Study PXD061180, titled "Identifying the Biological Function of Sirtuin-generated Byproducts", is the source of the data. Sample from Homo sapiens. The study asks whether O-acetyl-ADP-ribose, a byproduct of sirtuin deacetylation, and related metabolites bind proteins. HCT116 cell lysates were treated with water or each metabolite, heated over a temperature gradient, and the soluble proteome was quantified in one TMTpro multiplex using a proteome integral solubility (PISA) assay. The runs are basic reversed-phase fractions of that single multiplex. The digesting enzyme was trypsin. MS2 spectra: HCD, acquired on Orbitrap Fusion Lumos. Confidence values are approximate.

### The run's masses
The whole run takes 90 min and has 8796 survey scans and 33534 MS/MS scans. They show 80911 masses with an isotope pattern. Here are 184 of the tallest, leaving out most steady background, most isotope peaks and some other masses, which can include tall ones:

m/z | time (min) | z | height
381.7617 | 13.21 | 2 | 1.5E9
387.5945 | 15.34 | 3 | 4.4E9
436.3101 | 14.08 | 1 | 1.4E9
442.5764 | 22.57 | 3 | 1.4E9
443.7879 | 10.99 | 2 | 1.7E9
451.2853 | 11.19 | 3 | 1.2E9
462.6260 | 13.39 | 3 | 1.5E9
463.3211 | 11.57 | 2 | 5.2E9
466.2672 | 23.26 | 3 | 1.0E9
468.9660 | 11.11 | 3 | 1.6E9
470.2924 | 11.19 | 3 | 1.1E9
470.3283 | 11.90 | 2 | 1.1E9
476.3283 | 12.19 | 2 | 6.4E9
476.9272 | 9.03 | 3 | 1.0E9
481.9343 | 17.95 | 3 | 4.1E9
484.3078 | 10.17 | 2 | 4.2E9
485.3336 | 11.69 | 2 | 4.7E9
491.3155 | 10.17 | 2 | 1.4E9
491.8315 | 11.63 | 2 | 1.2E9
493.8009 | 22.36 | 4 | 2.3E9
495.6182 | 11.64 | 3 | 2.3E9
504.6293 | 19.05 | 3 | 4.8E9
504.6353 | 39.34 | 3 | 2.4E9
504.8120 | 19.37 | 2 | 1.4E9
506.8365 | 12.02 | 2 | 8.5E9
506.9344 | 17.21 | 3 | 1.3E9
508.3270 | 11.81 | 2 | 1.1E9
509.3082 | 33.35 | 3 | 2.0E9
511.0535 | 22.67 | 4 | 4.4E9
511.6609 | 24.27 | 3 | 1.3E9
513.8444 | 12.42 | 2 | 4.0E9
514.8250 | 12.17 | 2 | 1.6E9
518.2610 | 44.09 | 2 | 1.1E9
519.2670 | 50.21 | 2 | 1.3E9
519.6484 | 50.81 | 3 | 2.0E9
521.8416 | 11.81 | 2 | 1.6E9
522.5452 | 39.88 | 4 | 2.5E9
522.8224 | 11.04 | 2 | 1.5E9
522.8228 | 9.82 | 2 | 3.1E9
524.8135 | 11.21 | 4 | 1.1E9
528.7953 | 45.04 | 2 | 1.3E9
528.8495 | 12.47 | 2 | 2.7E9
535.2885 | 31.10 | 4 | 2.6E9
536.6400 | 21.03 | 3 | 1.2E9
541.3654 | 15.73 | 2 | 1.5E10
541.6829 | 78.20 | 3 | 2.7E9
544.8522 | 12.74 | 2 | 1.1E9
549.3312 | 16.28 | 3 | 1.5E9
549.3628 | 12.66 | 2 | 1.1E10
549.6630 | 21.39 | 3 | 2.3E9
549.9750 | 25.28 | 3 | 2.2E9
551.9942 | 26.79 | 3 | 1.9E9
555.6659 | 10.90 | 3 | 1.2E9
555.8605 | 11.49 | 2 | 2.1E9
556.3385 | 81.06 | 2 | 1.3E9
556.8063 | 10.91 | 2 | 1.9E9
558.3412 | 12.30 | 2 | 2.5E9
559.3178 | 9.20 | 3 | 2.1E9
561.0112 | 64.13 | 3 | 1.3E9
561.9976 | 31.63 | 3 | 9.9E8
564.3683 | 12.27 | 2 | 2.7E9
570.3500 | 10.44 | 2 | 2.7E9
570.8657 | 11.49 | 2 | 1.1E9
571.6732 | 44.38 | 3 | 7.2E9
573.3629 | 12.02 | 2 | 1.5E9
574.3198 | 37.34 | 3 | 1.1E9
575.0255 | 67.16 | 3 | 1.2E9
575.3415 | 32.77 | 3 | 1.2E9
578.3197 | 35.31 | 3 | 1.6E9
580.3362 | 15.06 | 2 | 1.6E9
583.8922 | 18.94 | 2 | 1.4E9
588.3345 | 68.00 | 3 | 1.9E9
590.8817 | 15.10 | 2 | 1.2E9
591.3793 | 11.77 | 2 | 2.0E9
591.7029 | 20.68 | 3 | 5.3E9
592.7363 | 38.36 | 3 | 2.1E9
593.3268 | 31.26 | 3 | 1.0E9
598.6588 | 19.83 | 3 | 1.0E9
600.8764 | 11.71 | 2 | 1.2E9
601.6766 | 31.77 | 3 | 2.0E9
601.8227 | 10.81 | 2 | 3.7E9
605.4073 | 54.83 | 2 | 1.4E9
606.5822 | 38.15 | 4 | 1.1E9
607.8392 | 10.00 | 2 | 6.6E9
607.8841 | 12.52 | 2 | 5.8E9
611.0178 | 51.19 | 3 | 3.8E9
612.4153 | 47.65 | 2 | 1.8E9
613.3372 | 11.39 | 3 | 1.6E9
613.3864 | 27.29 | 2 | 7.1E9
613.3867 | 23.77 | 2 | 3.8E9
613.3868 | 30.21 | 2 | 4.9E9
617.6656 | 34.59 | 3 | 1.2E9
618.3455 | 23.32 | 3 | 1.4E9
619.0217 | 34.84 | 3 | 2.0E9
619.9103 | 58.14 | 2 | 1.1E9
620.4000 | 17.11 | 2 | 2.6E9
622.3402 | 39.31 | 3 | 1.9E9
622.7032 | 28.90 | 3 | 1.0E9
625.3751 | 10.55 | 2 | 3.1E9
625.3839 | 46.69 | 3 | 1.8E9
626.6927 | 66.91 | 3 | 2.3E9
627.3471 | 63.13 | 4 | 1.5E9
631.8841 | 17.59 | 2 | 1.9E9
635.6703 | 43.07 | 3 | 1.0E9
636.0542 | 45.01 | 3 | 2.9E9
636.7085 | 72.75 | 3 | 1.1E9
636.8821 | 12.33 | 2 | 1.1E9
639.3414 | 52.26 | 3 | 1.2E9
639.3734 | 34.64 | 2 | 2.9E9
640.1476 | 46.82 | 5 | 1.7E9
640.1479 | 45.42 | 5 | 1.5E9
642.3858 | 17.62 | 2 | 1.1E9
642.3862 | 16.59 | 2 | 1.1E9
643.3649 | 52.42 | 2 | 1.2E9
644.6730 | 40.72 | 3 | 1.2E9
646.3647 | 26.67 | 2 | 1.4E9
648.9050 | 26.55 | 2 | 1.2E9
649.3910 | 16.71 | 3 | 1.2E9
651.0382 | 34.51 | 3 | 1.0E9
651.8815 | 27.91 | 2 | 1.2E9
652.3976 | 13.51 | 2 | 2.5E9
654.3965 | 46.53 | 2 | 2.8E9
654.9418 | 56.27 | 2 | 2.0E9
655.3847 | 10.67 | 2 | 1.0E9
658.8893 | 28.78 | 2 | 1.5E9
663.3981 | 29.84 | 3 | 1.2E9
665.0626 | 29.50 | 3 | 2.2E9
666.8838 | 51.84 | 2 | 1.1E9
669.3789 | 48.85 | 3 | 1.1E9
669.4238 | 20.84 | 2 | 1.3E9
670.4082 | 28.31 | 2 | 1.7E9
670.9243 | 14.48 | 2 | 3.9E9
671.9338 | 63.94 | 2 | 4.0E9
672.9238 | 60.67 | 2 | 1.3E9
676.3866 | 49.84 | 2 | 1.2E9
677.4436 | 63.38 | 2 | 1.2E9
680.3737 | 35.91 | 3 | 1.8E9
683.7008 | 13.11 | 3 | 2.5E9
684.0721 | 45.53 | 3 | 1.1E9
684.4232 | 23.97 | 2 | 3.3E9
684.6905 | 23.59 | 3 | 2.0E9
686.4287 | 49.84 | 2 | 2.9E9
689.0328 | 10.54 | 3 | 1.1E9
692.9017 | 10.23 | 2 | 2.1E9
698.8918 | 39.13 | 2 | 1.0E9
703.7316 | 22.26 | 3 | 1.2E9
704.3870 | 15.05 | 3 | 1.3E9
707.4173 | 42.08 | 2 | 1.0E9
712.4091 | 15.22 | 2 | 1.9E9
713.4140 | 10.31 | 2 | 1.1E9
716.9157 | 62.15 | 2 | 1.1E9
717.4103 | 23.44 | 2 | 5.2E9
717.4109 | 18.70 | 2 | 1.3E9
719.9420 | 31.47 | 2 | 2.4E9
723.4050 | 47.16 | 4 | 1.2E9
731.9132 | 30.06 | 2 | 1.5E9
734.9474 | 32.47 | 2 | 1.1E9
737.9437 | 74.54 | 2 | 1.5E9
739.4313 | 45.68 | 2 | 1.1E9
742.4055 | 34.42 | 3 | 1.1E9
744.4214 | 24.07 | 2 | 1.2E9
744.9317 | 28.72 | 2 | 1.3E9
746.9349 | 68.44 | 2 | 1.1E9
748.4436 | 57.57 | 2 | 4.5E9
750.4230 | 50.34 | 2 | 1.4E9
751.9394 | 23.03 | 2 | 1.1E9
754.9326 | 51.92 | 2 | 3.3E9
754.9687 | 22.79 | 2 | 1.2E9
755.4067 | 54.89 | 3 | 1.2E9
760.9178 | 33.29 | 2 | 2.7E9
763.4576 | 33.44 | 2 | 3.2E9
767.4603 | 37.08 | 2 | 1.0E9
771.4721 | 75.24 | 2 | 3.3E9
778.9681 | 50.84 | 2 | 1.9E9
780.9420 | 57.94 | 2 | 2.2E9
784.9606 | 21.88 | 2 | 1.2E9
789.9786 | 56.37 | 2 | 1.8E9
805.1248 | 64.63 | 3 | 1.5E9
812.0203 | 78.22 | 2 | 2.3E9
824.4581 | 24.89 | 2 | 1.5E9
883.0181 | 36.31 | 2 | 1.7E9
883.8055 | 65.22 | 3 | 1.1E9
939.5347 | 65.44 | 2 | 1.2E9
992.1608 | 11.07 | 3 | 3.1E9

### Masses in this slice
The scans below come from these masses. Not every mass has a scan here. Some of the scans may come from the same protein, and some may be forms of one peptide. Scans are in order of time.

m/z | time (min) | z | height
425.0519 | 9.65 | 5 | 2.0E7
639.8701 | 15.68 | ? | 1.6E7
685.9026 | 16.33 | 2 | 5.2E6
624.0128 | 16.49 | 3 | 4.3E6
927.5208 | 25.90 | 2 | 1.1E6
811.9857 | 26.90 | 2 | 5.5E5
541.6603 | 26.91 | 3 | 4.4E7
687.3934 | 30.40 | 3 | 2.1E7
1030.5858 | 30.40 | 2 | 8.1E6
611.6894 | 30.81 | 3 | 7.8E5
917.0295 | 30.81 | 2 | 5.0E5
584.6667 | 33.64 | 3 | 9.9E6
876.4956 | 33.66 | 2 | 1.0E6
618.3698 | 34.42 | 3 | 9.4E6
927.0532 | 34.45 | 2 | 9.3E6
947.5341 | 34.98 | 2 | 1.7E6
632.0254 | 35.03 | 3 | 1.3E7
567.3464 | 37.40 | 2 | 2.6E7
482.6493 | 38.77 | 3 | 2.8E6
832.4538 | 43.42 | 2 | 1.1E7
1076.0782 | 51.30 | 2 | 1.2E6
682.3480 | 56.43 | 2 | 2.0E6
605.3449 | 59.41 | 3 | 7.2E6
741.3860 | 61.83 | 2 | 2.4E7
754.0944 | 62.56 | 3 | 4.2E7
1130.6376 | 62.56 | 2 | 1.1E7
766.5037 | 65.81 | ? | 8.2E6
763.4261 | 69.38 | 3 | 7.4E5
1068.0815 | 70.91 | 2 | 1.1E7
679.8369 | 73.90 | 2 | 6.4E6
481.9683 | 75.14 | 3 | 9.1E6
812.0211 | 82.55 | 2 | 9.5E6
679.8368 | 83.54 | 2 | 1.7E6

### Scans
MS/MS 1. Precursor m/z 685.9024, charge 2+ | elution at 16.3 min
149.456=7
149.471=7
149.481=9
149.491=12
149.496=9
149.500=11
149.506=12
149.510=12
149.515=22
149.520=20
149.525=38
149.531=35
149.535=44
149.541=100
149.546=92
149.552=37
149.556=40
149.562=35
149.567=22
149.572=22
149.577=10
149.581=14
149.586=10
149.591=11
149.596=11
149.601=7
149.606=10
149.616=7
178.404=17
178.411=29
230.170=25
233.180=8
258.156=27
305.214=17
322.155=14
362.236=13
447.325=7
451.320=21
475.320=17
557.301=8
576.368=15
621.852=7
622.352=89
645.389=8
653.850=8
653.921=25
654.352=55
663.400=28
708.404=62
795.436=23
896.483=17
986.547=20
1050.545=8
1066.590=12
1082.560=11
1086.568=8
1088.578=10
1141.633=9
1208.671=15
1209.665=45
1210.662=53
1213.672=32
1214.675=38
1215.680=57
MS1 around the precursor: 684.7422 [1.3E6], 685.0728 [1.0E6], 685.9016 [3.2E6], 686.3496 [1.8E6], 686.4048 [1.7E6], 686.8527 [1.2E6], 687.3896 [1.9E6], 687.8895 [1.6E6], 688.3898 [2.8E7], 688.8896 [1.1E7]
First choice: (+304.21)-GLTSPC(+57.02)K(+304.21)
ID confidence: 90%
Matched peaks: 451.320 is y1 | 708.404 is y3 | 795.436 is y4 | 896.483 is y5 | 362.236 is b1 | 475.320 is b2 | 576.368 is b3 | 663.400 is b4 | 645.389 is b4-H2O | 447.325 is a2 | 305.214 is tag ion

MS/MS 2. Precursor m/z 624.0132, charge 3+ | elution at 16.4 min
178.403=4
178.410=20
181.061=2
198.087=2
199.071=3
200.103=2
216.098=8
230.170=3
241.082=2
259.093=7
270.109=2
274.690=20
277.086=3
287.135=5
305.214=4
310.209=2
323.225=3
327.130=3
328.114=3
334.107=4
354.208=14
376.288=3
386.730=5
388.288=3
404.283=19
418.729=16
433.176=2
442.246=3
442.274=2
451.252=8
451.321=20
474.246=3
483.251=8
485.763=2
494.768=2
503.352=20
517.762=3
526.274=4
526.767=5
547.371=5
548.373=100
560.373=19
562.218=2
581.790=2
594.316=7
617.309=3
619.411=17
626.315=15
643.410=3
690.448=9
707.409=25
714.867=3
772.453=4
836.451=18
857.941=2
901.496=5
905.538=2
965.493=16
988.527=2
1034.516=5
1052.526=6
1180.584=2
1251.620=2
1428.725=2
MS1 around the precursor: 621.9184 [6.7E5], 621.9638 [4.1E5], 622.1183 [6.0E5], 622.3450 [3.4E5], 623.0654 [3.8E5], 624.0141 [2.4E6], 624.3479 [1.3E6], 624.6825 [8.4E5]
First choice: (+304.21)-VVGM(+15.99)EESQAAPK(+304.21)
ID confidence: 99%
Matched peaks: 451.321 is y1 | 548.373 is y2 | 274.690 is y2^2 | 619.411 is y3 | 310.209 is y3^2 | 690.448 is y4 | 905.538 is y6 | 404.283 is b1 | 503.352 is b2 | 560.373 is b3 | 707.409 is b4 | 836.451 is b5 | 965.493 is b6 | 1052.526 is b7 | 1180.584 is b8 | 1251.620 is b9 | 643.410 is b4-CH4SO | 772.453 is b5-CH4SO | 901.496 is b6-CH4SO | 988.527 is b7-CH4SO | 1034.516 is b7-H2O | 376.288 is a1 | 198.087 is internal SQ-H2O | 200.103 is internal QA | 216.098 is internal SQ | 241.082 is internal EE-H2O | 259.093 is internal EE | 277.086 is internal M(+15.99)E | 287.135 is internal SQA | 334.107 is internal GM(+15.99)E | 433.176 is internal VGM(+15.99)E | 305.214 is tag ion

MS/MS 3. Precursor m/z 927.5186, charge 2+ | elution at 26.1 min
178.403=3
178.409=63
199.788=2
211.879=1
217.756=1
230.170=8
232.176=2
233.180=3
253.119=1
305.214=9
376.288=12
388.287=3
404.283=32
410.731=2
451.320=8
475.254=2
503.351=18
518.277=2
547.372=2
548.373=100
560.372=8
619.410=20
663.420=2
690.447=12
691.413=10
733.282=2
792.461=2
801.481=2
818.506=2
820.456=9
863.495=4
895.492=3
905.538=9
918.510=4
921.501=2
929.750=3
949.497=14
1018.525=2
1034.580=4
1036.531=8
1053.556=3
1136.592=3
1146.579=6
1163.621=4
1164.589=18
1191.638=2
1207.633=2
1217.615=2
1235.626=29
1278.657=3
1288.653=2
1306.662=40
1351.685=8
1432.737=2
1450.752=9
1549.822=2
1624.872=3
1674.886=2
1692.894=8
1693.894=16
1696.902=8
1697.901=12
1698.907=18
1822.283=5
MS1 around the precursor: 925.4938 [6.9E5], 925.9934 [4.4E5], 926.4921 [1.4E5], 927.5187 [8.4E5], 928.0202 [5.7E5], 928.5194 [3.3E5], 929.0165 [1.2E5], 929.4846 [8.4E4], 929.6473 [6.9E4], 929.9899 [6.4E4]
Compared with scan 2, the neutral mass is about 16.00 Da lighter. The peaks in common include scan 2's b1, b2, b3, y1, y2, y3, y4 and y6. Moved by the same mass: scan 2's b4 to 691.413, b5 to 820.456, b6 to 949.497, b7 to 1036.531, b8 to 1164.589.
First choice: (+304.21)-VVGMEESQAAPK(+304.21)
ID confidence: 99%
Matched peaks: 451.320 is y1 | 548.373 is y2 | 619.410 is y3 | 690.447 is y4 | 818.506 is y5 | 905.538 is y6 | 1034.580 is y7 | 1163.621 is y8 | 1351.685 is y10 | 1450.752 is y11 | 404.283 is b1 | 503.351 is b2 | 560.372 is b3 | 691.413 is b4 | 820.456 is b5 | 949.497 is b6 | 1036.531 is b7 | 1164.589 is b8 | 1235.626 is b9 | 1306.662 is b10 | 801.481 is y5-NH3 | 1432.737 is y11-H2O | 1018.525 is b7-H2O | 1146.579 is b8-H2O | 1217.615 is b9-H2O | 1288.653 is b10-H2O | 376.288 is a1 | 663.420 is a4 | 792.461 is a5 | 921.501 is a6 | 1136.592 is a8 | 1207.633 is a9 | 918.510 is p-H2O^2 | 305.214 is tag ion

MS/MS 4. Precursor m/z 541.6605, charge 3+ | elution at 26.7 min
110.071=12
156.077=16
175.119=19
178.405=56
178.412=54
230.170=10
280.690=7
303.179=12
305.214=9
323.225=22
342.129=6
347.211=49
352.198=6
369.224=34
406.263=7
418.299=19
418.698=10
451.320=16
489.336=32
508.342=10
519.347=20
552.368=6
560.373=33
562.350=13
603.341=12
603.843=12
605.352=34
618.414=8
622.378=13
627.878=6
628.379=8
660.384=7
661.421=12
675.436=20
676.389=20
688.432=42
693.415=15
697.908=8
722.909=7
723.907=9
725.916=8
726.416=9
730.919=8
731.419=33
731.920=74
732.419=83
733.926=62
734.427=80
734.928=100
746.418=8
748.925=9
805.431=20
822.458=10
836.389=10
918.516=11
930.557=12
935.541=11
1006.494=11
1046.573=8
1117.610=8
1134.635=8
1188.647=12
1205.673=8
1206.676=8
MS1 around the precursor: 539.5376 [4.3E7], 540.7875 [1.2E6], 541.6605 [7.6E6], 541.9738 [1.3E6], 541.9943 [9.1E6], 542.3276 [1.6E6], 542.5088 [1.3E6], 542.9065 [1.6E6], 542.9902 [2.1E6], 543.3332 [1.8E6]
First choice: (+304.21)-LAAQLEAPRPPR
ID confidence: 99%
Matched peaks: 175.119 is y1 | 369.224 is y3 | 622.378 is y5 | 693.415 is y6 | 347.211 is y6^2 | 822.458 is y7 | 935.541 is y8 | 1134.635 is y10 | 1205.673 is y11 | 603.341 is y11^2 | 418.299 is b1 | 489.336 is b2 | 560.373 is b3 | 688.432 is b4 | 930.557 is b6 | 627.878 is b9^2 | 352.198 is y3-NH3 | 605.352 is y5-NH3 | 303.179 is y5-NH3^2 | 676.389 is y6-NH3 | 805.431 is y7-NH3 | 918.516 is y8-NH3 | 1046.573 is y9-NH3 | 1117.610 is y10-NH3 | 1188.647 is y11-NH3 | 305.214 is tag ion | 603.843 is y11^2 iso1 | 628.379 is b9^2 iso1 | 1206.676 is y11 iso1

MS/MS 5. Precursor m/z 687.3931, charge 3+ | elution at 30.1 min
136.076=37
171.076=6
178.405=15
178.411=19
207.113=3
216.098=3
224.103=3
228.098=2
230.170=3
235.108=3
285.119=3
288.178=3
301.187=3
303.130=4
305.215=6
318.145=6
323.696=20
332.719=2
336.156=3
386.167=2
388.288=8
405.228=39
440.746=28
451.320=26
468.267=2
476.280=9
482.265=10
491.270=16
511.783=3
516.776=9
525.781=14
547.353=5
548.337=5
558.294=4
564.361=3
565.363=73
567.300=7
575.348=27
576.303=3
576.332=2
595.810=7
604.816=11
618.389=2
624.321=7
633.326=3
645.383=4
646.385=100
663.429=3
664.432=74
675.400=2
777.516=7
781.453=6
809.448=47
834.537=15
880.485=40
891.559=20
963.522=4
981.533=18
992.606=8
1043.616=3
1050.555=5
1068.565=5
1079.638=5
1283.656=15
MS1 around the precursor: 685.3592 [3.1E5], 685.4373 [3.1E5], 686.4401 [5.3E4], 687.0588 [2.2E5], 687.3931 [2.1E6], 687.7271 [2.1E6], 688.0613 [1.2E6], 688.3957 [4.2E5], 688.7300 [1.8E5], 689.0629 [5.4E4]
First choice: (+304.21)-GNVAYATSTGGIVNK(+304.21)
ID confidence: 99%
Matched peaks: 451.320 is y1 | 565.363 is y2 | 664.432 is y3 | 332.719 is y3^2 | 777.516 is y4 | 834.537 is y5 | 891.559 is y6 | 992.606 is y7 | 1079.638 is y8 | 476.280 is b2 | 575.348 is b3 | 646.385 is b4 | 809.448 is b5 | 880.485 is b6 | 981.533 is b7 | 1068.565 is b8 | 1283.656 is b11 | 548.337 is y2-NH3 | 963.522 is b7-H2O | 1050.555 is b8-H2O | 547.353 is a3 | 618.389 is a4 | 781.453 is a5 | 207.113 is internal AY-CO | 216.098 is internal TGG | 235.108 is internal AY | 303.130 is internal STGG | 318.145 is internal YAT-H2O | 336.156 is internal YAT | 136.076 is Imm-Y | 305.215 is tag ion

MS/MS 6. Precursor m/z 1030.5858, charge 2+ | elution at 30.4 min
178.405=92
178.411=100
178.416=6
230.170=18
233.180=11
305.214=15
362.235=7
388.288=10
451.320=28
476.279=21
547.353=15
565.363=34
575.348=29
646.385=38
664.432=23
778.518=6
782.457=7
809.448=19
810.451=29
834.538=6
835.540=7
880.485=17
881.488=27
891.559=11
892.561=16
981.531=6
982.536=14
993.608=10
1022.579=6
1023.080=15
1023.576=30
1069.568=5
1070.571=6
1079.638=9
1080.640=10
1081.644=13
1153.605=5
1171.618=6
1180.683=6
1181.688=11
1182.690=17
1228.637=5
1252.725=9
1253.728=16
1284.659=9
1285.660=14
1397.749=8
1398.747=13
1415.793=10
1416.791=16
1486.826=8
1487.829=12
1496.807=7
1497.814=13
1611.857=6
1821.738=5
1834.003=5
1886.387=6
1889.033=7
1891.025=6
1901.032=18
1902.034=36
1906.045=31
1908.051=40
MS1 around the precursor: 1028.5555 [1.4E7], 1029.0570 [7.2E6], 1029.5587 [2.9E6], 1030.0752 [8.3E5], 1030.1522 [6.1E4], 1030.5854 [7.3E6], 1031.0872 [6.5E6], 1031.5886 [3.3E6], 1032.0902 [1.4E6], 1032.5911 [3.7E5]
Same neutral mass as scan 5, in a different charge state and at about the same time. The peaks in common include scan 5's b6, b7, y1, y2, y3, y5, y6 and y8.
First choice: (+304.21)-GNVAYATSTGGIVNK(+304.21)
ID confidence: 99%
Matched peaks: 451.320 is y1 | 565.363 is y2 | 664.432 is y3 | 834.538 is y5 | 891.559 is y6 | 1079.638 is y8 | 1180.683 is y9 | 362.235 is b1 | 476.279 is b2 | 575.348 is b3 | 646.385 is b4 | 809.448 is b5 | 880.485 is b6 | 981.531 is b7 | 1397.749 is y11-NH3 | 547.353 is a3 | 305.214 is tag ion | 1080.640 is y8 iso1 | 1398.747 is y11-NH3 iso1

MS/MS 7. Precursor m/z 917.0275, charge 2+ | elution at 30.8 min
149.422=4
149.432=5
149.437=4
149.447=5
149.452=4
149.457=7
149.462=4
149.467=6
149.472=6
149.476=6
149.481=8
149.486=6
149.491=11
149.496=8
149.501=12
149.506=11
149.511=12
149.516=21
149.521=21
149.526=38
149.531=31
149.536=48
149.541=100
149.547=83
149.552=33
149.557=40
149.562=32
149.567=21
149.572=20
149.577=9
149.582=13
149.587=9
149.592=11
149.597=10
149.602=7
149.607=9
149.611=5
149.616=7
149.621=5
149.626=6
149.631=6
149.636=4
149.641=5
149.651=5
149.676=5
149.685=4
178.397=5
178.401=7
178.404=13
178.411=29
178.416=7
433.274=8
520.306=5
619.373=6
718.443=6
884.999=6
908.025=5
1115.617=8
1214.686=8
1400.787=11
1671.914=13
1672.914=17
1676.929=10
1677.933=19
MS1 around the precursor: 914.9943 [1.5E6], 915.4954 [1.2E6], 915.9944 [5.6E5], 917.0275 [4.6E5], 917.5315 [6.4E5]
First choice: (+304.21)-QSVVTLQGSAVVANR
ID confidence: 90%
Matched peaks: 1115.617 is y11 | 1214.686 is y12 | 1400.787 is y14 | 433.274 is b1 | 520.306 is b2 | 619.373 is b3 | 718.443 is b4 | 908.025 is p-H2O^2

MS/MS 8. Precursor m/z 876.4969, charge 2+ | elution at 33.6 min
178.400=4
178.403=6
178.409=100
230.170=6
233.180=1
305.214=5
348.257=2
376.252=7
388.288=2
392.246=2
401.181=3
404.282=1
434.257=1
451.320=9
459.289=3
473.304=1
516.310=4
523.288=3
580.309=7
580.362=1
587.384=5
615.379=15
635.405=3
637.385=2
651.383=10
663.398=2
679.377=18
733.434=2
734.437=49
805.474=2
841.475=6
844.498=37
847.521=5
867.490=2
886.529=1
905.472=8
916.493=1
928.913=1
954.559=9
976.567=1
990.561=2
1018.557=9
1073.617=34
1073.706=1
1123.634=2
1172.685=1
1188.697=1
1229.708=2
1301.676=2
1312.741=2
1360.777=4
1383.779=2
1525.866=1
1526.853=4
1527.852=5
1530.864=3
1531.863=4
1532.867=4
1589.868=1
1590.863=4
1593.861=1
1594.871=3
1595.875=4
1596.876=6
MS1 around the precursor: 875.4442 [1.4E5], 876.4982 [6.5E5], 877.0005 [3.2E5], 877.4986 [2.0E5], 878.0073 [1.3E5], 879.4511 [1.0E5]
First choice: (+304.21)-AM(+15.99)GVPEIPGEK(+304.21)
ID confidence: 99%
Matched peaks: 451.320 is y1 | 580.362 is y2 | 637.385 is y3 | 734.437 is y4 | 847.521 is y5 | 976.567 is y6 | 1073.617 is y7 | 1172.685 is y8 | 1229.708 is y9 | 376.252 is b1 | 523.288 is b2 | 580.309 is b3 | 679.377 is b4 | 905.472 is b6 | 1018.557 is b7 | 1301.676 is b10 | 1312.741 is y10-CH4SO | 459.289 is b2-CH4SO | 516.310 is b3-CH4SO | 615.379 is b4-CH4SO | 841.475 is b6-CH4SO | 954.559 is b7-CH4SO | 348.257 is a1 | 651.383 is a4 | 990.561 is a7 | 844.498 is p-CH4SO^2 | 867.490 is p-H2O^2 | 305.214 is tag ion

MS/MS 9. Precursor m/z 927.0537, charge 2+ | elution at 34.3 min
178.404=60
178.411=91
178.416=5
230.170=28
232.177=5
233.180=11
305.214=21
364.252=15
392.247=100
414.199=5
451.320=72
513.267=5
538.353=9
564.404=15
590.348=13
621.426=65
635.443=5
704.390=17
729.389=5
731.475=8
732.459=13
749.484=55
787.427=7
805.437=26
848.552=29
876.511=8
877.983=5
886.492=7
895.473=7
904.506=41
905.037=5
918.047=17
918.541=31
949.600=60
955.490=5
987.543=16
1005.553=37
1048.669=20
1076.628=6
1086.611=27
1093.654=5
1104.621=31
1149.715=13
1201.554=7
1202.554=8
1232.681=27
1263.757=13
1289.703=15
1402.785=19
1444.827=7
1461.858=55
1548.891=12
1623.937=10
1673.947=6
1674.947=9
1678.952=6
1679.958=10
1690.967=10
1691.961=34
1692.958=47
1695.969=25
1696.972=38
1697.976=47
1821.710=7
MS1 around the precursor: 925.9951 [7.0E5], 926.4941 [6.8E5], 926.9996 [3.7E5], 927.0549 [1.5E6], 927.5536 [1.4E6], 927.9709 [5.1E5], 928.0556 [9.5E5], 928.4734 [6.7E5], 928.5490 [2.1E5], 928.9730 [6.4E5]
First choice: (+304.21)-SPTNTVTVQGLK(+304.21)
ID confidence: 99%
Matched peaks: 451.320 is y1 | 564.404 is y2 | 621.426 is y3 | 749.484 is y4 | 848.552 is y5 | 949.600 is y6 | 1048.669 is y7 | 1149.715 is y8 | 1263.757 is y9 | 1461.858 is y11 | 392.247 is b1 | 590.348 is b3 | 704.390 is b4 | 805.437 is b5 | 904.506 is b6 | 1005.553 is b7 | 1104.621 is b8 | 1232.681 is b9 | 1289.703 is b10 | 1402.785 is b11 | 731.475 is y4-H2O | 732.459 is y4-NH3 | 1444.827 is y11-NH3 | 787.427 is b5-H2O | 886.492 is b6-H2O | 987.543 is b7-H2O | 1086.611 is b8-H2O | 364.252 is a1 | 876.511 is a6 | 1076.628 is a8 | 918.047 is p-H2O^2 | 918.541 is p-NH3^2 | 414.199 is internal PTNT | 513.267 is internal PTNTV | 305.214 is tag ion

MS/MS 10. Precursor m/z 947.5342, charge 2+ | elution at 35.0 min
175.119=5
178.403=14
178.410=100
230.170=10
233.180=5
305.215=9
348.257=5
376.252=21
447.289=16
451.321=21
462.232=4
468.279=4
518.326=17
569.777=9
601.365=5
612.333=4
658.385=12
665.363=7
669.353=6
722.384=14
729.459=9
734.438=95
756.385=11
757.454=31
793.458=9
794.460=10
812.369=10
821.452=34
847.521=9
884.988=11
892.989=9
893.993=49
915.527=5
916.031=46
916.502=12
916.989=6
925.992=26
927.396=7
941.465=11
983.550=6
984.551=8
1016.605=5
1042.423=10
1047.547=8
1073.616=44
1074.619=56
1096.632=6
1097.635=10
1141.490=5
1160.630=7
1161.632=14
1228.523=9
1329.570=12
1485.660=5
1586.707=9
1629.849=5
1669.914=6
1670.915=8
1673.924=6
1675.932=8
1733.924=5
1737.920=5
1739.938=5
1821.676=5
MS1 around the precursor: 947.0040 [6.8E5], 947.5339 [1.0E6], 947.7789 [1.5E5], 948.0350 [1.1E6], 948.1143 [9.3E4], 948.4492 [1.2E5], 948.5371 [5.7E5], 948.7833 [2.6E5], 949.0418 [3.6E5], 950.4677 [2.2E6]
Against scan 8, this peptide measures about 142.07 Da heavier. Recurring here: scan 8's b1, y1, y4, y5 and y7. Shifted by that mass: that scan's b2 to 665.363 (b4 here), b3 to 722.384 (b5 here), b4 to 821.452 (b6 here), b6 to 1047.547 (b8 here), b7 to 1160.630 (b9 here).
First choice: (+304.21)-AAAM(+15.99)GVPEIPGEK(+304.21)
ID confidence: 99%
Matched peaks: 451.321 is y1 | 734.438 is y4 | 847.521 is y5 | 1073.616 is y7 | 376.252 is b1 | 447.289 is b2 | 518.326 is b3 | 665.363 is b4 | 722.384 is b5 | 821.452 is b6 | 1047.547 is b8 | 1160.630 is b9 | 601.365 is b4-CH4SO | 658.385 is b5-CH4SO | 757.454 is b6-CH4SO | 983.550 is b8-CH4SO | 1096.632 is b9-CH4SO | 348.257 is a1 | 793.458 is a6 | 305.215 is tag ion | 984.551 is b8-CH4SO iso1 | 1074.619 is y7 iso1

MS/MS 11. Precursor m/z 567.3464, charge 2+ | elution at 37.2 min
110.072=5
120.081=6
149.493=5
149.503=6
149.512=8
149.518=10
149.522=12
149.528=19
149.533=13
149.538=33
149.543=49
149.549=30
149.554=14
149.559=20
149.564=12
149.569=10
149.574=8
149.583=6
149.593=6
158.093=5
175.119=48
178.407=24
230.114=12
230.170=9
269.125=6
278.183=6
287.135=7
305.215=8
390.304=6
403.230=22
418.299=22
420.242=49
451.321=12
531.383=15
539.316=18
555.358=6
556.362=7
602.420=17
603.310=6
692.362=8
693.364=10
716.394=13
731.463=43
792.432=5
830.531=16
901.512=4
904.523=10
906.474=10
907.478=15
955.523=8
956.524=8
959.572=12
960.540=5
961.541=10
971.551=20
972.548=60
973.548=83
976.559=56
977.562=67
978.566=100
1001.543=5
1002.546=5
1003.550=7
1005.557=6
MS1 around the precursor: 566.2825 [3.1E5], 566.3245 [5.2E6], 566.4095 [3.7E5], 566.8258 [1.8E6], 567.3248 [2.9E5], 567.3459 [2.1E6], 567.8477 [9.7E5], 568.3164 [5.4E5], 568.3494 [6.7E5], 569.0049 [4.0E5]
First choice: (+304.21)-LLAELDR
ID confidence: 90%
Matched peaks: 175.119 is y1 | 403.230 is y3 | 603.310 is y5 | 716.394 is y6 | 418.299 is b1 | 531.383 is b2 | 602.420 is b3 | 731.463 is b4 | 959.572 is b6 | 158.093 is y1-NH3 | 390.304 is a1 | 305.215 is tag ion

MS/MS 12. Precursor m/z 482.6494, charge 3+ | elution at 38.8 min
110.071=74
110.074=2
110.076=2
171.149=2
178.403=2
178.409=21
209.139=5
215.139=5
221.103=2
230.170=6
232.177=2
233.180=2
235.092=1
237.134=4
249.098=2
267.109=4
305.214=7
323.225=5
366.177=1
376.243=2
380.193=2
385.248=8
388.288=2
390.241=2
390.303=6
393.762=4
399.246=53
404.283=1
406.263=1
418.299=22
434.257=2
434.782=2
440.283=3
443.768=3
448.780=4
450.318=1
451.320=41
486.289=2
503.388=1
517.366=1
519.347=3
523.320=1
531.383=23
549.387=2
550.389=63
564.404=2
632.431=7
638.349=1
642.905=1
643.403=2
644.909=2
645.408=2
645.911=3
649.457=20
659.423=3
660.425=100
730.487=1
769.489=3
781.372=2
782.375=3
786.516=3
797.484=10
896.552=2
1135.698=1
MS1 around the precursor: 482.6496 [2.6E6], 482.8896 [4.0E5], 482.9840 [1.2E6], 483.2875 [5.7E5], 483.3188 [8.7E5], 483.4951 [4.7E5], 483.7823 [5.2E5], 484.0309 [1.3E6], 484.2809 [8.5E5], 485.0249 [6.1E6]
First choice: (+304.21)-LLEHVVK(+304.21)
ID confidence: 75%
Alternative assignments: anything else [25%]
Matched peaks: 451.320 is y1 | 550.389 is y2 | 649.457 is y3 | 786.516 is y4 | 393.762 is y4^2 | 418.299 is b1 | 531.383 is b2 | 660.425 is b3 | 797.484 is b4 | 399.246 is b4^2 | 896.552 is b5 | 448.780 is b5^2 | 769.489 is y4-NH3 | 385.248 is y4-NH3^2 | 390.241 is b4-H2O^2 | 390.303 is a1 | 503.388 is a2 | 632.431 is a3 | 209.139 is internal HV-CO | 237.134 is internal HV | 249.098 is internal EH-H2O | 267.109 is internal EH | 366.177 is internal EHV | 380.193 is internal LEH | 110.071 is Imm-H | 305.214 is tag ion

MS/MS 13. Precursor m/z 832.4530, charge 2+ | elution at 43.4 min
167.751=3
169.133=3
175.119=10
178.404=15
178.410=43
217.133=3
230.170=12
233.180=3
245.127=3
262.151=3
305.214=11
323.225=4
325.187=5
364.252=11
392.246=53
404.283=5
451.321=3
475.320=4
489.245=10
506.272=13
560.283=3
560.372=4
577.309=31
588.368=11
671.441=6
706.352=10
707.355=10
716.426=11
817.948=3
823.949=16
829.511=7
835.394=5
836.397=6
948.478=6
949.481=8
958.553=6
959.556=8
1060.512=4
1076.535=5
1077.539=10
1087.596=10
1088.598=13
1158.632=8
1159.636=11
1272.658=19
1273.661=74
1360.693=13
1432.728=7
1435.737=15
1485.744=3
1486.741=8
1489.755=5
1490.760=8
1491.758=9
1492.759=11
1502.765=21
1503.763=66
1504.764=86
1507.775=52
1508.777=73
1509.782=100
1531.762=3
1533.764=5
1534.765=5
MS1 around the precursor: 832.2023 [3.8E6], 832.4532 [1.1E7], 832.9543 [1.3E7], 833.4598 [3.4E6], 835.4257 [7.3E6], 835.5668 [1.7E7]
First choice: (+304.21)-SPVQLEEAPFSR
ID confidence: 99%
Matched peaks: 175.119 is y1 | 262.151 is y2 | 506.272 is y4 | 577.309 is y5 | 706.352 is y6 | 835.394 is y7 | 948.478 is y8 | 1076.535 is y9 | 1272.658 is y11 | 392.246 is b1 | 588.368 is b3 | 716.426 is b4 | 829.511 is b5 | 958.553 is b6 | 1087.596 is b7 | 1158.632 is b8 | 245.127 is y2-NH3 | 489.245 is y4-NH3 | 560.283 is y5-NH3 | 364.252 is a1 | 560.372 is a3 | 325.187 is internal PVQ | 305.214 is tag ion | 1159.636 is b8 iso1

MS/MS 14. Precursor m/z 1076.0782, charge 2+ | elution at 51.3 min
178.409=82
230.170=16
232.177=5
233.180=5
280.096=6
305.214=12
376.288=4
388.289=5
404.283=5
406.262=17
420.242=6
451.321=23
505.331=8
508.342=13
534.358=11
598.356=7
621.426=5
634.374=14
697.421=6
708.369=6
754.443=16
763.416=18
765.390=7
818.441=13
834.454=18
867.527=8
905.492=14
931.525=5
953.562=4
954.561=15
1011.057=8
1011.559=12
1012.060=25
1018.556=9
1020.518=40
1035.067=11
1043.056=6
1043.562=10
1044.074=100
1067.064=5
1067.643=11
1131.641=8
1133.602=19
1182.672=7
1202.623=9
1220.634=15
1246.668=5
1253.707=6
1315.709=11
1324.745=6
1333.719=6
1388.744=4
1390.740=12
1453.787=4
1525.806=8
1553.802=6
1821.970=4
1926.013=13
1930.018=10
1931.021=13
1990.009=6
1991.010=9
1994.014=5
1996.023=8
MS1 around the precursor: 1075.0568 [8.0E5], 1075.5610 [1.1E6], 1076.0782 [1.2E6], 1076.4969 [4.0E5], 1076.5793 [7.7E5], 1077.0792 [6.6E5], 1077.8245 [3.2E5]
First choice: (+304.21)-TVEEAADLSLGYM(+15.99)K(+304.21)
ID confidence: 99%
Matched peaks: 451.321 is y1 | 598.356 is y2 | 818.441 is y4 | 931.525 is y5 | 1018.556 is y6 | 1131.641 is y7 | 1246.668 is y8 | 1388.744 is y10 | 406.262 is b1 | 505.331 is b2 | 634.374 is b3 | 763.416 is b4 | 834.454 is b5 | 905.492 is b6 | 1020.518 is b7 | 1133.602 is b8 | 1220.634 is b9 | 1333.719 is b10 | 1390.740 is b11 | 1553.802 is b12 | 534.358 is y2-CH4SO | 697.421 is y3-CH4SO | 754.443 is y4-CH4SO | 867.527 is y5-CH4SO | 954.561 is y6-CH4SO | 1067.643 is y7-CH4SO | 1182.672 is y8-CH4SO | 1253.707 is y9-CH4SO | 1324.745 is y10-CH4SO | 1453.787 is y11-CH4SO | 1202.623 is b9-H2O | 1315.709 is b10-H2O | 1525.806 is a12 | 1044.074 is p-CH4SO^2 | 305.214 is tag ion

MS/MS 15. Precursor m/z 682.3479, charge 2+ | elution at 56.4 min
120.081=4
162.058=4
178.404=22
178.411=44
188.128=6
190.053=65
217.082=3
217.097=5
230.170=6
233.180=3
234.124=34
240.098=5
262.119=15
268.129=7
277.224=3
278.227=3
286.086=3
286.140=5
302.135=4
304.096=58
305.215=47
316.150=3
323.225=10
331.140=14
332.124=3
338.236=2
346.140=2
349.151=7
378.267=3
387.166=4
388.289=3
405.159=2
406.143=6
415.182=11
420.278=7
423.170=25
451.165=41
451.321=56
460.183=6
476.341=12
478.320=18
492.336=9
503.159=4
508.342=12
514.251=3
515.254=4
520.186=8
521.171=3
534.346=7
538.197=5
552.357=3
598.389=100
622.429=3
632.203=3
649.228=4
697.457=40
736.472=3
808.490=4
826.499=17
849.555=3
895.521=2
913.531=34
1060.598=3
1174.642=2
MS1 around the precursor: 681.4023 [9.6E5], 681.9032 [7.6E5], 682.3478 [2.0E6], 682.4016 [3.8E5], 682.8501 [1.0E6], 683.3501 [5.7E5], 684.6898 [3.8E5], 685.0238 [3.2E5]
First choice: (+42.01)-M(+15.99)NFSEVFK(+304.21)
ID confidence: 99%
Matched peaks: 451.321 is y1 | 598.389 is y2 | 697.457 is y3 | 826.499 is y4 | 913.531 is y5 | 1060.598 is y6 | 1174.642 is y7 | 190.053 is b1 | 304.096 is b2 | 451.165 is b3 | 538.197 is b4 | 808.490 is y4-H2O | 895.521 is y5-H2O | 240.098 is b2-CH4SO | 286.086 is b2-H2O | 387.166 is b3-CH4SO | 520.186 is b4-H2O | 521.171 is b4-NH3 | 649.228 is b5-H2O | 162.058 is a1 | 423.170 is a3 | 217.082 is internal SE | 234.124 is internal NF-CO | 262.119 is internal NF | 316.150 is internal SEV | 331.140 is internal NFS-H2O | 349.151 is internal NFS | 120.081 is Imm-F | 305.215 is tag ion

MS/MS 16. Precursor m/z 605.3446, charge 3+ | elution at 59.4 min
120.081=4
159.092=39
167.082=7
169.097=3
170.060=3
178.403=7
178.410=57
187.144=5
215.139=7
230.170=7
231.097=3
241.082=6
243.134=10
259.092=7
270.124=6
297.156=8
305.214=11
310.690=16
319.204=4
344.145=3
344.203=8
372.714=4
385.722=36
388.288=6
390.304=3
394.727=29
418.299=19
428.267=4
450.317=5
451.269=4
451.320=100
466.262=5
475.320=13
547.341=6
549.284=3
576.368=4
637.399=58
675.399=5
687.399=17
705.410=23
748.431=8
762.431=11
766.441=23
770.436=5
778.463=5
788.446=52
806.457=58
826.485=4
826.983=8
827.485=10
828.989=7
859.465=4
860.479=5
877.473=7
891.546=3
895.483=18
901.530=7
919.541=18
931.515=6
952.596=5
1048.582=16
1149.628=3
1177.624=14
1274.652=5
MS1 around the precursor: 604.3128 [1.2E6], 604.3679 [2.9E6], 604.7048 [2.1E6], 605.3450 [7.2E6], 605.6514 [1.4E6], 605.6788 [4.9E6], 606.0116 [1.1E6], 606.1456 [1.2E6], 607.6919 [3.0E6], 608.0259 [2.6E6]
First choice: (+304.21)-LGETTLEEWK(+304.21)
ID confidence: 99%
Matched peaks: 451.320 is y1 | 637.399 is y2 | 319.204 is y2^2 | 766.441 is y3 | 895.483 is y4 | 418.299 is b1 | 475.320 is b2 | 705.410 is b4 | 806.457 is b5 | 919.541 is b6 | 1048.582 is b7 | 1177.624 is b8 | 310.690 is y2-NH3^2 | 748.431 is y3-H2O | 877.473 is y4-H2O | 687.399 is b4-H2O | 788.446 is b5-H2O | 901.530 is b6-H2O | 390.304 is a1 | 576.368 is a3 | 778.463 is a5 | 891.546 is a6 | 1149.628 is a8 | 187.144 is internal TL-CO | 215.139 is internal TL | 231.097 is internal ET | 241.082 is internal EE-H2O | 243.134 is internal LE | 259.092 is internal EE | 159.092 is Imm-W | 305.214 is tag ion

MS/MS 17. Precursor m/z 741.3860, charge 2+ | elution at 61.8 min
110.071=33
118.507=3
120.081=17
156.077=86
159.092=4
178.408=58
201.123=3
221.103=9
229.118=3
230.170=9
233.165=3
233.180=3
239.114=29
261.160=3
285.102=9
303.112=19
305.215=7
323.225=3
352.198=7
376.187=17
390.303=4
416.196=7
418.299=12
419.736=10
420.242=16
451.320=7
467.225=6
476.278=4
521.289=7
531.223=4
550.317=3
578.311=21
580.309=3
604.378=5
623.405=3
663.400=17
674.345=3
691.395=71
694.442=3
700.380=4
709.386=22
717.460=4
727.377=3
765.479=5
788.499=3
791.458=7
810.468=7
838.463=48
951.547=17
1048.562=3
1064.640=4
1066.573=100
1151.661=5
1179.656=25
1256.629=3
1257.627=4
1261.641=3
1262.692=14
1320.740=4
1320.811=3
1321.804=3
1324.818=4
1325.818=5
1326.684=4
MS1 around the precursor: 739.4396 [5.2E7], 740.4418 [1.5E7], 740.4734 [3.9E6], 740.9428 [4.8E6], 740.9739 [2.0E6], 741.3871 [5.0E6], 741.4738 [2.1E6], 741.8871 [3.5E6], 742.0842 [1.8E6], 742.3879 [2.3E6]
First choice: (+304.21)-DTGIFLDLM(+15.99)H
ID confidence: 99%
Matched peaks: 156.077 is y1 | 303.112 is y2 | 416.196 is y3 | 531.223 is y4 | 420.242 is b1 | 521.289 is b2 | 578.311 is b3 | 691.395 is b4 | 838.463 is b5 | 951.547 is b6 | 1066.573 is b7 | 1179.656 is b8 | 1326.684 is b9 | 239.114 is y2-CH4SO | 285.102 is y2-H2O | 352.198 is y3-CH4SO | 467.225 is y4-CH4SO | 580.309 is y5-CH4SO | 727.377 is y6-CH4SO | 1048.562 is b7-H2O | 1262.692 is b9-CH4SO | 550.317 is a3 | 663.400 is a4 | 810.468 is a5 | 1151.661 is a8 | 709.386 is p-CH4SO^2 | 201.123 is internal LD-CO | 229.118 is internal LD | 233.165 is internal IF-CO | 261.160 is internal IF | 376.187 is internal FLD | 110.071 is Imm-H | 120.081 is Imm-F | 305.215 is tag ion

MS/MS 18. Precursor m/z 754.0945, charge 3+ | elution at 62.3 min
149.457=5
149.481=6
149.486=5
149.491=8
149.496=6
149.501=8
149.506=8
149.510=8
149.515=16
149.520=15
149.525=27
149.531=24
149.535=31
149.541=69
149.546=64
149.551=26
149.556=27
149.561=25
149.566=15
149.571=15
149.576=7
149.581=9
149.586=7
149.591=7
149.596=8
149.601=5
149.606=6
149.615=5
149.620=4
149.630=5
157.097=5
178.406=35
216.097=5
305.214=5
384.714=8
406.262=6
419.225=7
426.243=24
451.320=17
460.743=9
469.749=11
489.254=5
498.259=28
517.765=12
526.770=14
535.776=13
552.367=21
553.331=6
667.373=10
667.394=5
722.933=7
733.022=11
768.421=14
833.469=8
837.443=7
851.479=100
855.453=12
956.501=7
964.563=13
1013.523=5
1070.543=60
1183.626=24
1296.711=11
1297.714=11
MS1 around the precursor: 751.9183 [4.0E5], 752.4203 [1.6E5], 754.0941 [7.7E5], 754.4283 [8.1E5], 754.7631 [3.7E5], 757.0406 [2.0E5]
First choice: (+304.21)-TFNTSTGGLLLPSDTK(+304.21)
ID confidence: 99%
Matched peaks: 451.320 is y1 | 552.367 is y2 | 667.394 is y3 | 851.479 is y5 | 426.243 is y5^2 | 964.563 is y6 | 406.262 is b1 | 553.331 is b2 | 667.373 is b3 | 768.421 is b4 | 855.453 is b5 | 956.501 is b6 | 1013.523 is b7 | 1070.543 is b8 | 1183.626 is b9 | 1296.711 is b10 | 833.469 is y5-H2O | 837.443 is b5-H2O | 216.097 is internal TGG | 305.214 is tag ion | 1297.714 is b10 iso1

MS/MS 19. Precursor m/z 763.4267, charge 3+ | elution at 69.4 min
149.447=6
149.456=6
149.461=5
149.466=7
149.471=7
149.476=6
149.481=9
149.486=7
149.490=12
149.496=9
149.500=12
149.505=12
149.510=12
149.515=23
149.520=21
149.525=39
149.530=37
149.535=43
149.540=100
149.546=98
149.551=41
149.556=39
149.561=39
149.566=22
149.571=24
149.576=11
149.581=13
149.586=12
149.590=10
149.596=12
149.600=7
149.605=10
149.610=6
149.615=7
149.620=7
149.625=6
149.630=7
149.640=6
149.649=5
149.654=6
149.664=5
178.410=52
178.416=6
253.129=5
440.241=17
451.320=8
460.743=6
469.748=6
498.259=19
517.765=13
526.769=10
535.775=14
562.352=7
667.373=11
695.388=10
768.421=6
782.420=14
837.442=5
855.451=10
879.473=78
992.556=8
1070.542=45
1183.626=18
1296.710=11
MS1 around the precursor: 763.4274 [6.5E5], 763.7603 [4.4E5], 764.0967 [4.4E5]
Compared with scan 18, the neutral mass is about 28.00 Da heavier. Shared peaks include scan 18's b3, b4, b5, b8, b9, b10 and y1. Shifted by that mass, divided by the ion's charge: scan 18's y3 to 695.388, y5 to 879.473, y5^2 to 440.241, y6 to 992.556.
First choice: (+304.21)-TFNTSTGGLLLPSDT(+27.99)K(+304.21)
ID confidence: 85%
Alternative assignments: anything else [15%]
Matched peaks: 451.320 is y1 | 695.388 is y3 | 782.420 is y4 | 879.473 is y5 | 440.241 is y5^2 | 992.556 is y6 | 667.373 is b3 | 768.421 is b4 | 855.451 is b5 | 1070.542 is b8 | 1183.626 is b9 | 1296.710 is b10 | 562.352 is y2-H2O | 837.442 is b5-H2O

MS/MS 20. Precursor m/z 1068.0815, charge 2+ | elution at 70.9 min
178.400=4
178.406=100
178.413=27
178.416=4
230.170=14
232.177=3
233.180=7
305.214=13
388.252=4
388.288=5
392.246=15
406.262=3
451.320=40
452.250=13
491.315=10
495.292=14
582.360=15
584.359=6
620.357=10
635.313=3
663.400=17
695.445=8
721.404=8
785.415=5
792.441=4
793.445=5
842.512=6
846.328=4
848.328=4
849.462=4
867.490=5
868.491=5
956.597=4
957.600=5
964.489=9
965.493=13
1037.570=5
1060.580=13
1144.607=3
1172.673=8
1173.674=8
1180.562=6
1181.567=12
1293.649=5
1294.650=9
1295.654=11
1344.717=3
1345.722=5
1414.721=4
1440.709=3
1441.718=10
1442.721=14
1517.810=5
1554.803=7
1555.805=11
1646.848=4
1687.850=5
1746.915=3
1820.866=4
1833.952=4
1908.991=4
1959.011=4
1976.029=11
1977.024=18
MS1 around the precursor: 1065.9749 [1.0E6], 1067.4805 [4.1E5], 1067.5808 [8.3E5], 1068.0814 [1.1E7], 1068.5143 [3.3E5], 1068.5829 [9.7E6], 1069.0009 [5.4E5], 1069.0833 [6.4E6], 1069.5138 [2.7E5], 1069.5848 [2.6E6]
Relative to scan 14, this peptide measures about 15.99 Da lighter. Shared peaks include scan 14's b1 and y1. Shifted by that mass: scan 14's y2 to 582.360.
First choice: (+304.21)-TVEEAADLSLGYMK(+304.21)
ID confidence: 60%
Alternative assignments: anything else [40%]
Matched peaks: 451.320 is y1 | 582.360 is y2 | 406.262 is b1 | 785.415 is y4-NH3 | 305.214 is tag ion

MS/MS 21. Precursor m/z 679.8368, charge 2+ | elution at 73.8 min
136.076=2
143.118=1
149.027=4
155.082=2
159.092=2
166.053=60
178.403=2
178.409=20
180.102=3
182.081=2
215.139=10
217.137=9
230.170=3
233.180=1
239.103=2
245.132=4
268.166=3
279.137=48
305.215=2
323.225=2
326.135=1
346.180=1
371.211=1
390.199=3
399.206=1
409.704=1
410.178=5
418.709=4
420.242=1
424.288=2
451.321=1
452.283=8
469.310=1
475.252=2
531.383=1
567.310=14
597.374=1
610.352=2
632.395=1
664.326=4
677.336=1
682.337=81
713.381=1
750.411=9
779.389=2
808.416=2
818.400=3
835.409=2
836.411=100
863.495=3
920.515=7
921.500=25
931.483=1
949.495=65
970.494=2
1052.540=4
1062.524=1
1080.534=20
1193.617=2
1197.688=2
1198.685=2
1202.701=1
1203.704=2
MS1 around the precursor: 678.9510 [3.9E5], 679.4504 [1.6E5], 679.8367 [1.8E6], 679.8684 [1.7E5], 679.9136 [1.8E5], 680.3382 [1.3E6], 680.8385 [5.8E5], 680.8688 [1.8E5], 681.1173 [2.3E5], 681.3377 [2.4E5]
First choice: (+304.21)-FDDPGLMLM(+15.99)
ID confidence: 99%
Matched peaks: 166.053 is y1 | 279.137 is y2 | 410.178 is y3 | 677.336 is y6 | 452.283 is b1 | 567.310 is b2 | 682.337 is b3 | 779.389 is b4 | 836.411 is b5 | 949.495 is b6 | 1080.534 is b7 | 1193.617 is b8 | 215.139 is y2-CH4SO | 346.180 is y3-CH4SO | 664.326 is b3-H2O | 818.400 is b5-H2O | 931.483 is b6-H2O | 1062.524 is b7-H2O | 424.288 is a1 | 808.416 is a5 | 921.500 is a6 | 1052.540 is a7 | 155.082 is internal PG | 217.137 is internal LM-CO | 245.132 is internal LM | 268.166 is internal PGL | 399.206 is internal PGLM | 305.215 is tag ion

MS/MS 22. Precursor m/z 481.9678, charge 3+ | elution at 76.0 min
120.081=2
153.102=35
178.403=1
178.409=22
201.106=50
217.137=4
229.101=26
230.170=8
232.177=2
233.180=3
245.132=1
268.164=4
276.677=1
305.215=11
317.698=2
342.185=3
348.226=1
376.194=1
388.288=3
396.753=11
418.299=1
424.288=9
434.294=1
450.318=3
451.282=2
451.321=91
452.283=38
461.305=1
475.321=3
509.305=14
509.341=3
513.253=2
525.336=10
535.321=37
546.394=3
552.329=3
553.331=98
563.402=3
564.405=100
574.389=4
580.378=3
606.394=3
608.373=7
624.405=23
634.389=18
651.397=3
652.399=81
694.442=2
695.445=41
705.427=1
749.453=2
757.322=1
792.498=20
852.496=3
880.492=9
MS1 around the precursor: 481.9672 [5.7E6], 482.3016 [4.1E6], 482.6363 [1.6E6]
First choice: (+304.21)-FTVPMLK(+304.21)
ID confidence: 99%
Matched peaks: 451.321 is y1 | 564.405 is y2 | 695.445 is y3 | 348.226 is y3^2 | 792.498 is y4 | 396.753 is y4^2 | 452.283 is b1 | 553.331 is b2 | 652.399 is b3 | 749.453 is b4 | 880.492 is b5 | 434.294 is y1-NH3 | 546.394 is y2-H2O | 535.321 is b2-H2O | 634.389 is b3-H2O | 424.288 is a1 | 525.336 is a2 | 624.405 is a3 | 852.496 is a5 | 201.106 is internal PM-CO | 217.137 is internal ML-CO | 229.101 is internal PM | 245.132 is internal ML | 342.185 is internal PML | 120.081 is Imm-F | 305.215 is tag ion

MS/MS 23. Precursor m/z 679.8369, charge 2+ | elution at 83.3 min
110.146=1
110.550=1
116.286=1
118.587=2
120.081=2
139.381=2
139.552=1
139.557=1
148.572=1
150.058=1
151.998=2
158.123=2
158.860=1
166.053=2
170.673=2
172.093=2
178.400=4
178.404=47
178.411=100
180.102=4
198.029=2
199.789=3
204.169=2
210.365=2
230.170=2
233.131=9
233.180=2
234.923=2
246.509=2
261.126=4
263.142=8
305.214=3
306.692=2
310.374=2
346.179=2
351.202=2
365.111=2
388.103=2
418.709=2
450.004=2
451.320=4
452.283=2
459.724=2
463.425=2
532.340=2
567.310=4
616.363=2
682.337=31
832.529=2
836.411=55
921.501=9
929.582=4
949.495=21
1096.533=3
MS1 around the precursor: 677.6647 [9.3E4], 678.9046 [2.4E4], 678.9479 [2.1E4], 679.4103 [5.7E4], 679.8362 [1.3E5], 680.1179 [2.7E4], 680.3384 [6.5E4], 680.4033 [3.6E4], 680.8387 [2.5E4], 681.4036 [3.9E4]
The same precursor as scan 21, but 10 min later. A modification may sit on another residue here, which would move the fragments between the two sites. Recurring here: scan 21's b1, b2, b3, b5 and b6.
First choice: (+304.21)-FDDPGLM(+15.99)LM
ID confidence: 99%
Matched peaks: 150.058 is y1 | 263.142 is y2 | 452.283 is b1 | 567.310 is b2 | 682.337 is b3 | 836.411 is b5 | 949.495 is b6 | 1096.533 is b7 | 346.179 is y3-CH4SO | 921.501 is a6 | 120.081 is Imm-F | 305.214 is tag ion

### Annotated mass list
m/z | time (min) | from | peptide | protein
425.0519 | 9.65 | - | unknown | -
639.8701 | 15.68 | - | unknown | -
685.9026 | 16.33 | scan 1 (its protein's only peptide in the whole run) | (+304.21)-GLTSPC(+57.02)K(+304.21) | ANG (rests on one peptide)
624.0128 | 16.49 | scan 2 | (+304.21)-VVGM(+15.99)EESQAAPK(+304.21) | SSH3
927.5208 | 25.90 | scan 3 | (+304.21)-VVGMEESQAAPK(+304.21) | SSH3
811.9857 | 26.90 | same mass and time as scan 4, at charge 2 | (+304.21)-LAAQLEAPRPPR | SSH3
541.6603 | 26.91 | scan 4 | (+304.21)-LAAQLEAPRPPR | SSH3
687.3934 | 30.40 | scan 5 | (+304.21)-GNVAYATSTGGIVNK(+304.21) | ASRGL1
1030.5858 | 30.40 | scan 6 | (+304.21)-GNVAYATSTGGIVNK(+304.21) | ASRGL1
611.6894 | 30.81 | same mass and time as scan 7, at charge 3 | (+304.21)-QSVVTLQGSAVVANR | SSH3
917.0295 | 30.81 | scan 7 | (+304.21)-QSVVTLQGSAVVANR | SSH3
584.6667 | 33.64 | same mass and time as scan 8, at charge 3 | (+304.21)-AM(+15.99)GVPEIPGEK(+304.21) | ASRGL1
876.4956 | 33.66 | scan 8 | (+304.21)-AM(+15.99)GVPEIPGEK(+304.21) | ASRGL1
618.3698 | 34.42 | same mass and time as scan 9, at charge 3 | (+304.21)-SPTNTVTVQGLK(+304.21) | EPHB2
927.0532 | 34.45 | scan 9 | (+304.21)-SPTNTVTVQGLK(+304.21) | EPHB2
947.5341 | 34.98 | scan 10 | (+304.21)-AAAM(+15.99)GVPEIPGEK(+304.21) | ASRGL1
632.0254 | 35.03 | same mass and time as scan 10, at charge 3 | (+304.21)-AAAM(+15.99)GVPEIPGEK(+304.21) | ASRGL1
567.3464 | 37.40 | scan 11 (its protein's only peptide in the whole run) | (+304.21)-LLAELDR | REM2 (rests on one peptide)
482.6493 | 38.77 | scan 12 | (+304.21)-LLEHVVK(+304.21) (uncertain) | -
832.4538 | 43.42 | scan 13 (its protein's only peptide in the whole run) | (+304.21)-SPVQLEEAPFSR | PPP1R12C (rests on one peptide)
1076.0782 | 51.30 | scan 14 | (+304.21)-TVEEAADLSLGYM(+15.99)K(+304.21) | ASRGL1
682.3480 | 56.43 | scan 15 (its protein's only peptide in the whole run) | (+42.01)-M(+15.99)NFSEVFK(+304.21) | WRAP73 (rests on one peptide)
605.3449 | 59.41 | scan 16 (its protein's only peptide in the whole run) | (+304.21)-LGETTLEEWK(+304.21) | TCAF1 (rests on one peptide)
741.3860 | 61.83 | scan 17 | (+304.21)-DTGIFLDLM(+15.99)H | XRCC6
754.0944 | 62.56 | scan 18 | (+304.21)-TFNTSTGGLLLPSDTK(+304.21) | XRCC6
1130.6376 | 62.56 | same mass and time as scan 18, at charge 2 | (+304.21)-TFNTSTGGLLLPSDTK(+304.21) | XRCC6
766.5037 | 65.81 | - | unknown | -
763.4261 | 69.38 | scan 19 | (+304.21)-TFNTSTGGLLLPSDT(+27.99)K(+304.21) | XRCC6
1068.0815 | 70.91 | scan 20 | (+304.21)-TVEEAADLSLGYMK(+304.21) (uncertain) | ASRGL1, if the peptide is right
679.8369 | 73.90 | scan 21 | (+304.21)-FDDPGLMLM(+15.99) | XRCC6
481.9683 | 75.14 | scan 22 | (+304.21)-FTVPMLK(+304.21) | XRCC6
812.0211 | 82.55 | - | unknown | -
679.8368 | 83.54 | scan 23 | (+304.21)-FDDPGLM(+15.99)LM | XRCC6

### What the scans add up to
- Scans 2, 3, 4 and 7: 3 peptides of Protein phosphatase Slingshot homolog 3 (SSH3, Q8TE77). These scans cover residues 113-124, 512-523 and 601-615 of its 659 residues.
- Scans 5, 6, 8, 10 and 14: 4 peptides of Isoaspartyl peptidase/L-asparaginase (ASRGL1, Q7L266). These scans cover residues 126-138, 178-192 and 243-256 of its 308 residues. Scan 20 may belong here too.
- Scans 17, 18, 19, 21, 22 and 23: 4 peptides of X-ray repair cross-complementing protein 6 (XRCC6, P12956). These scans cover residues 195-204, 302-317, 340-348 and 576-582 of its 609 residues.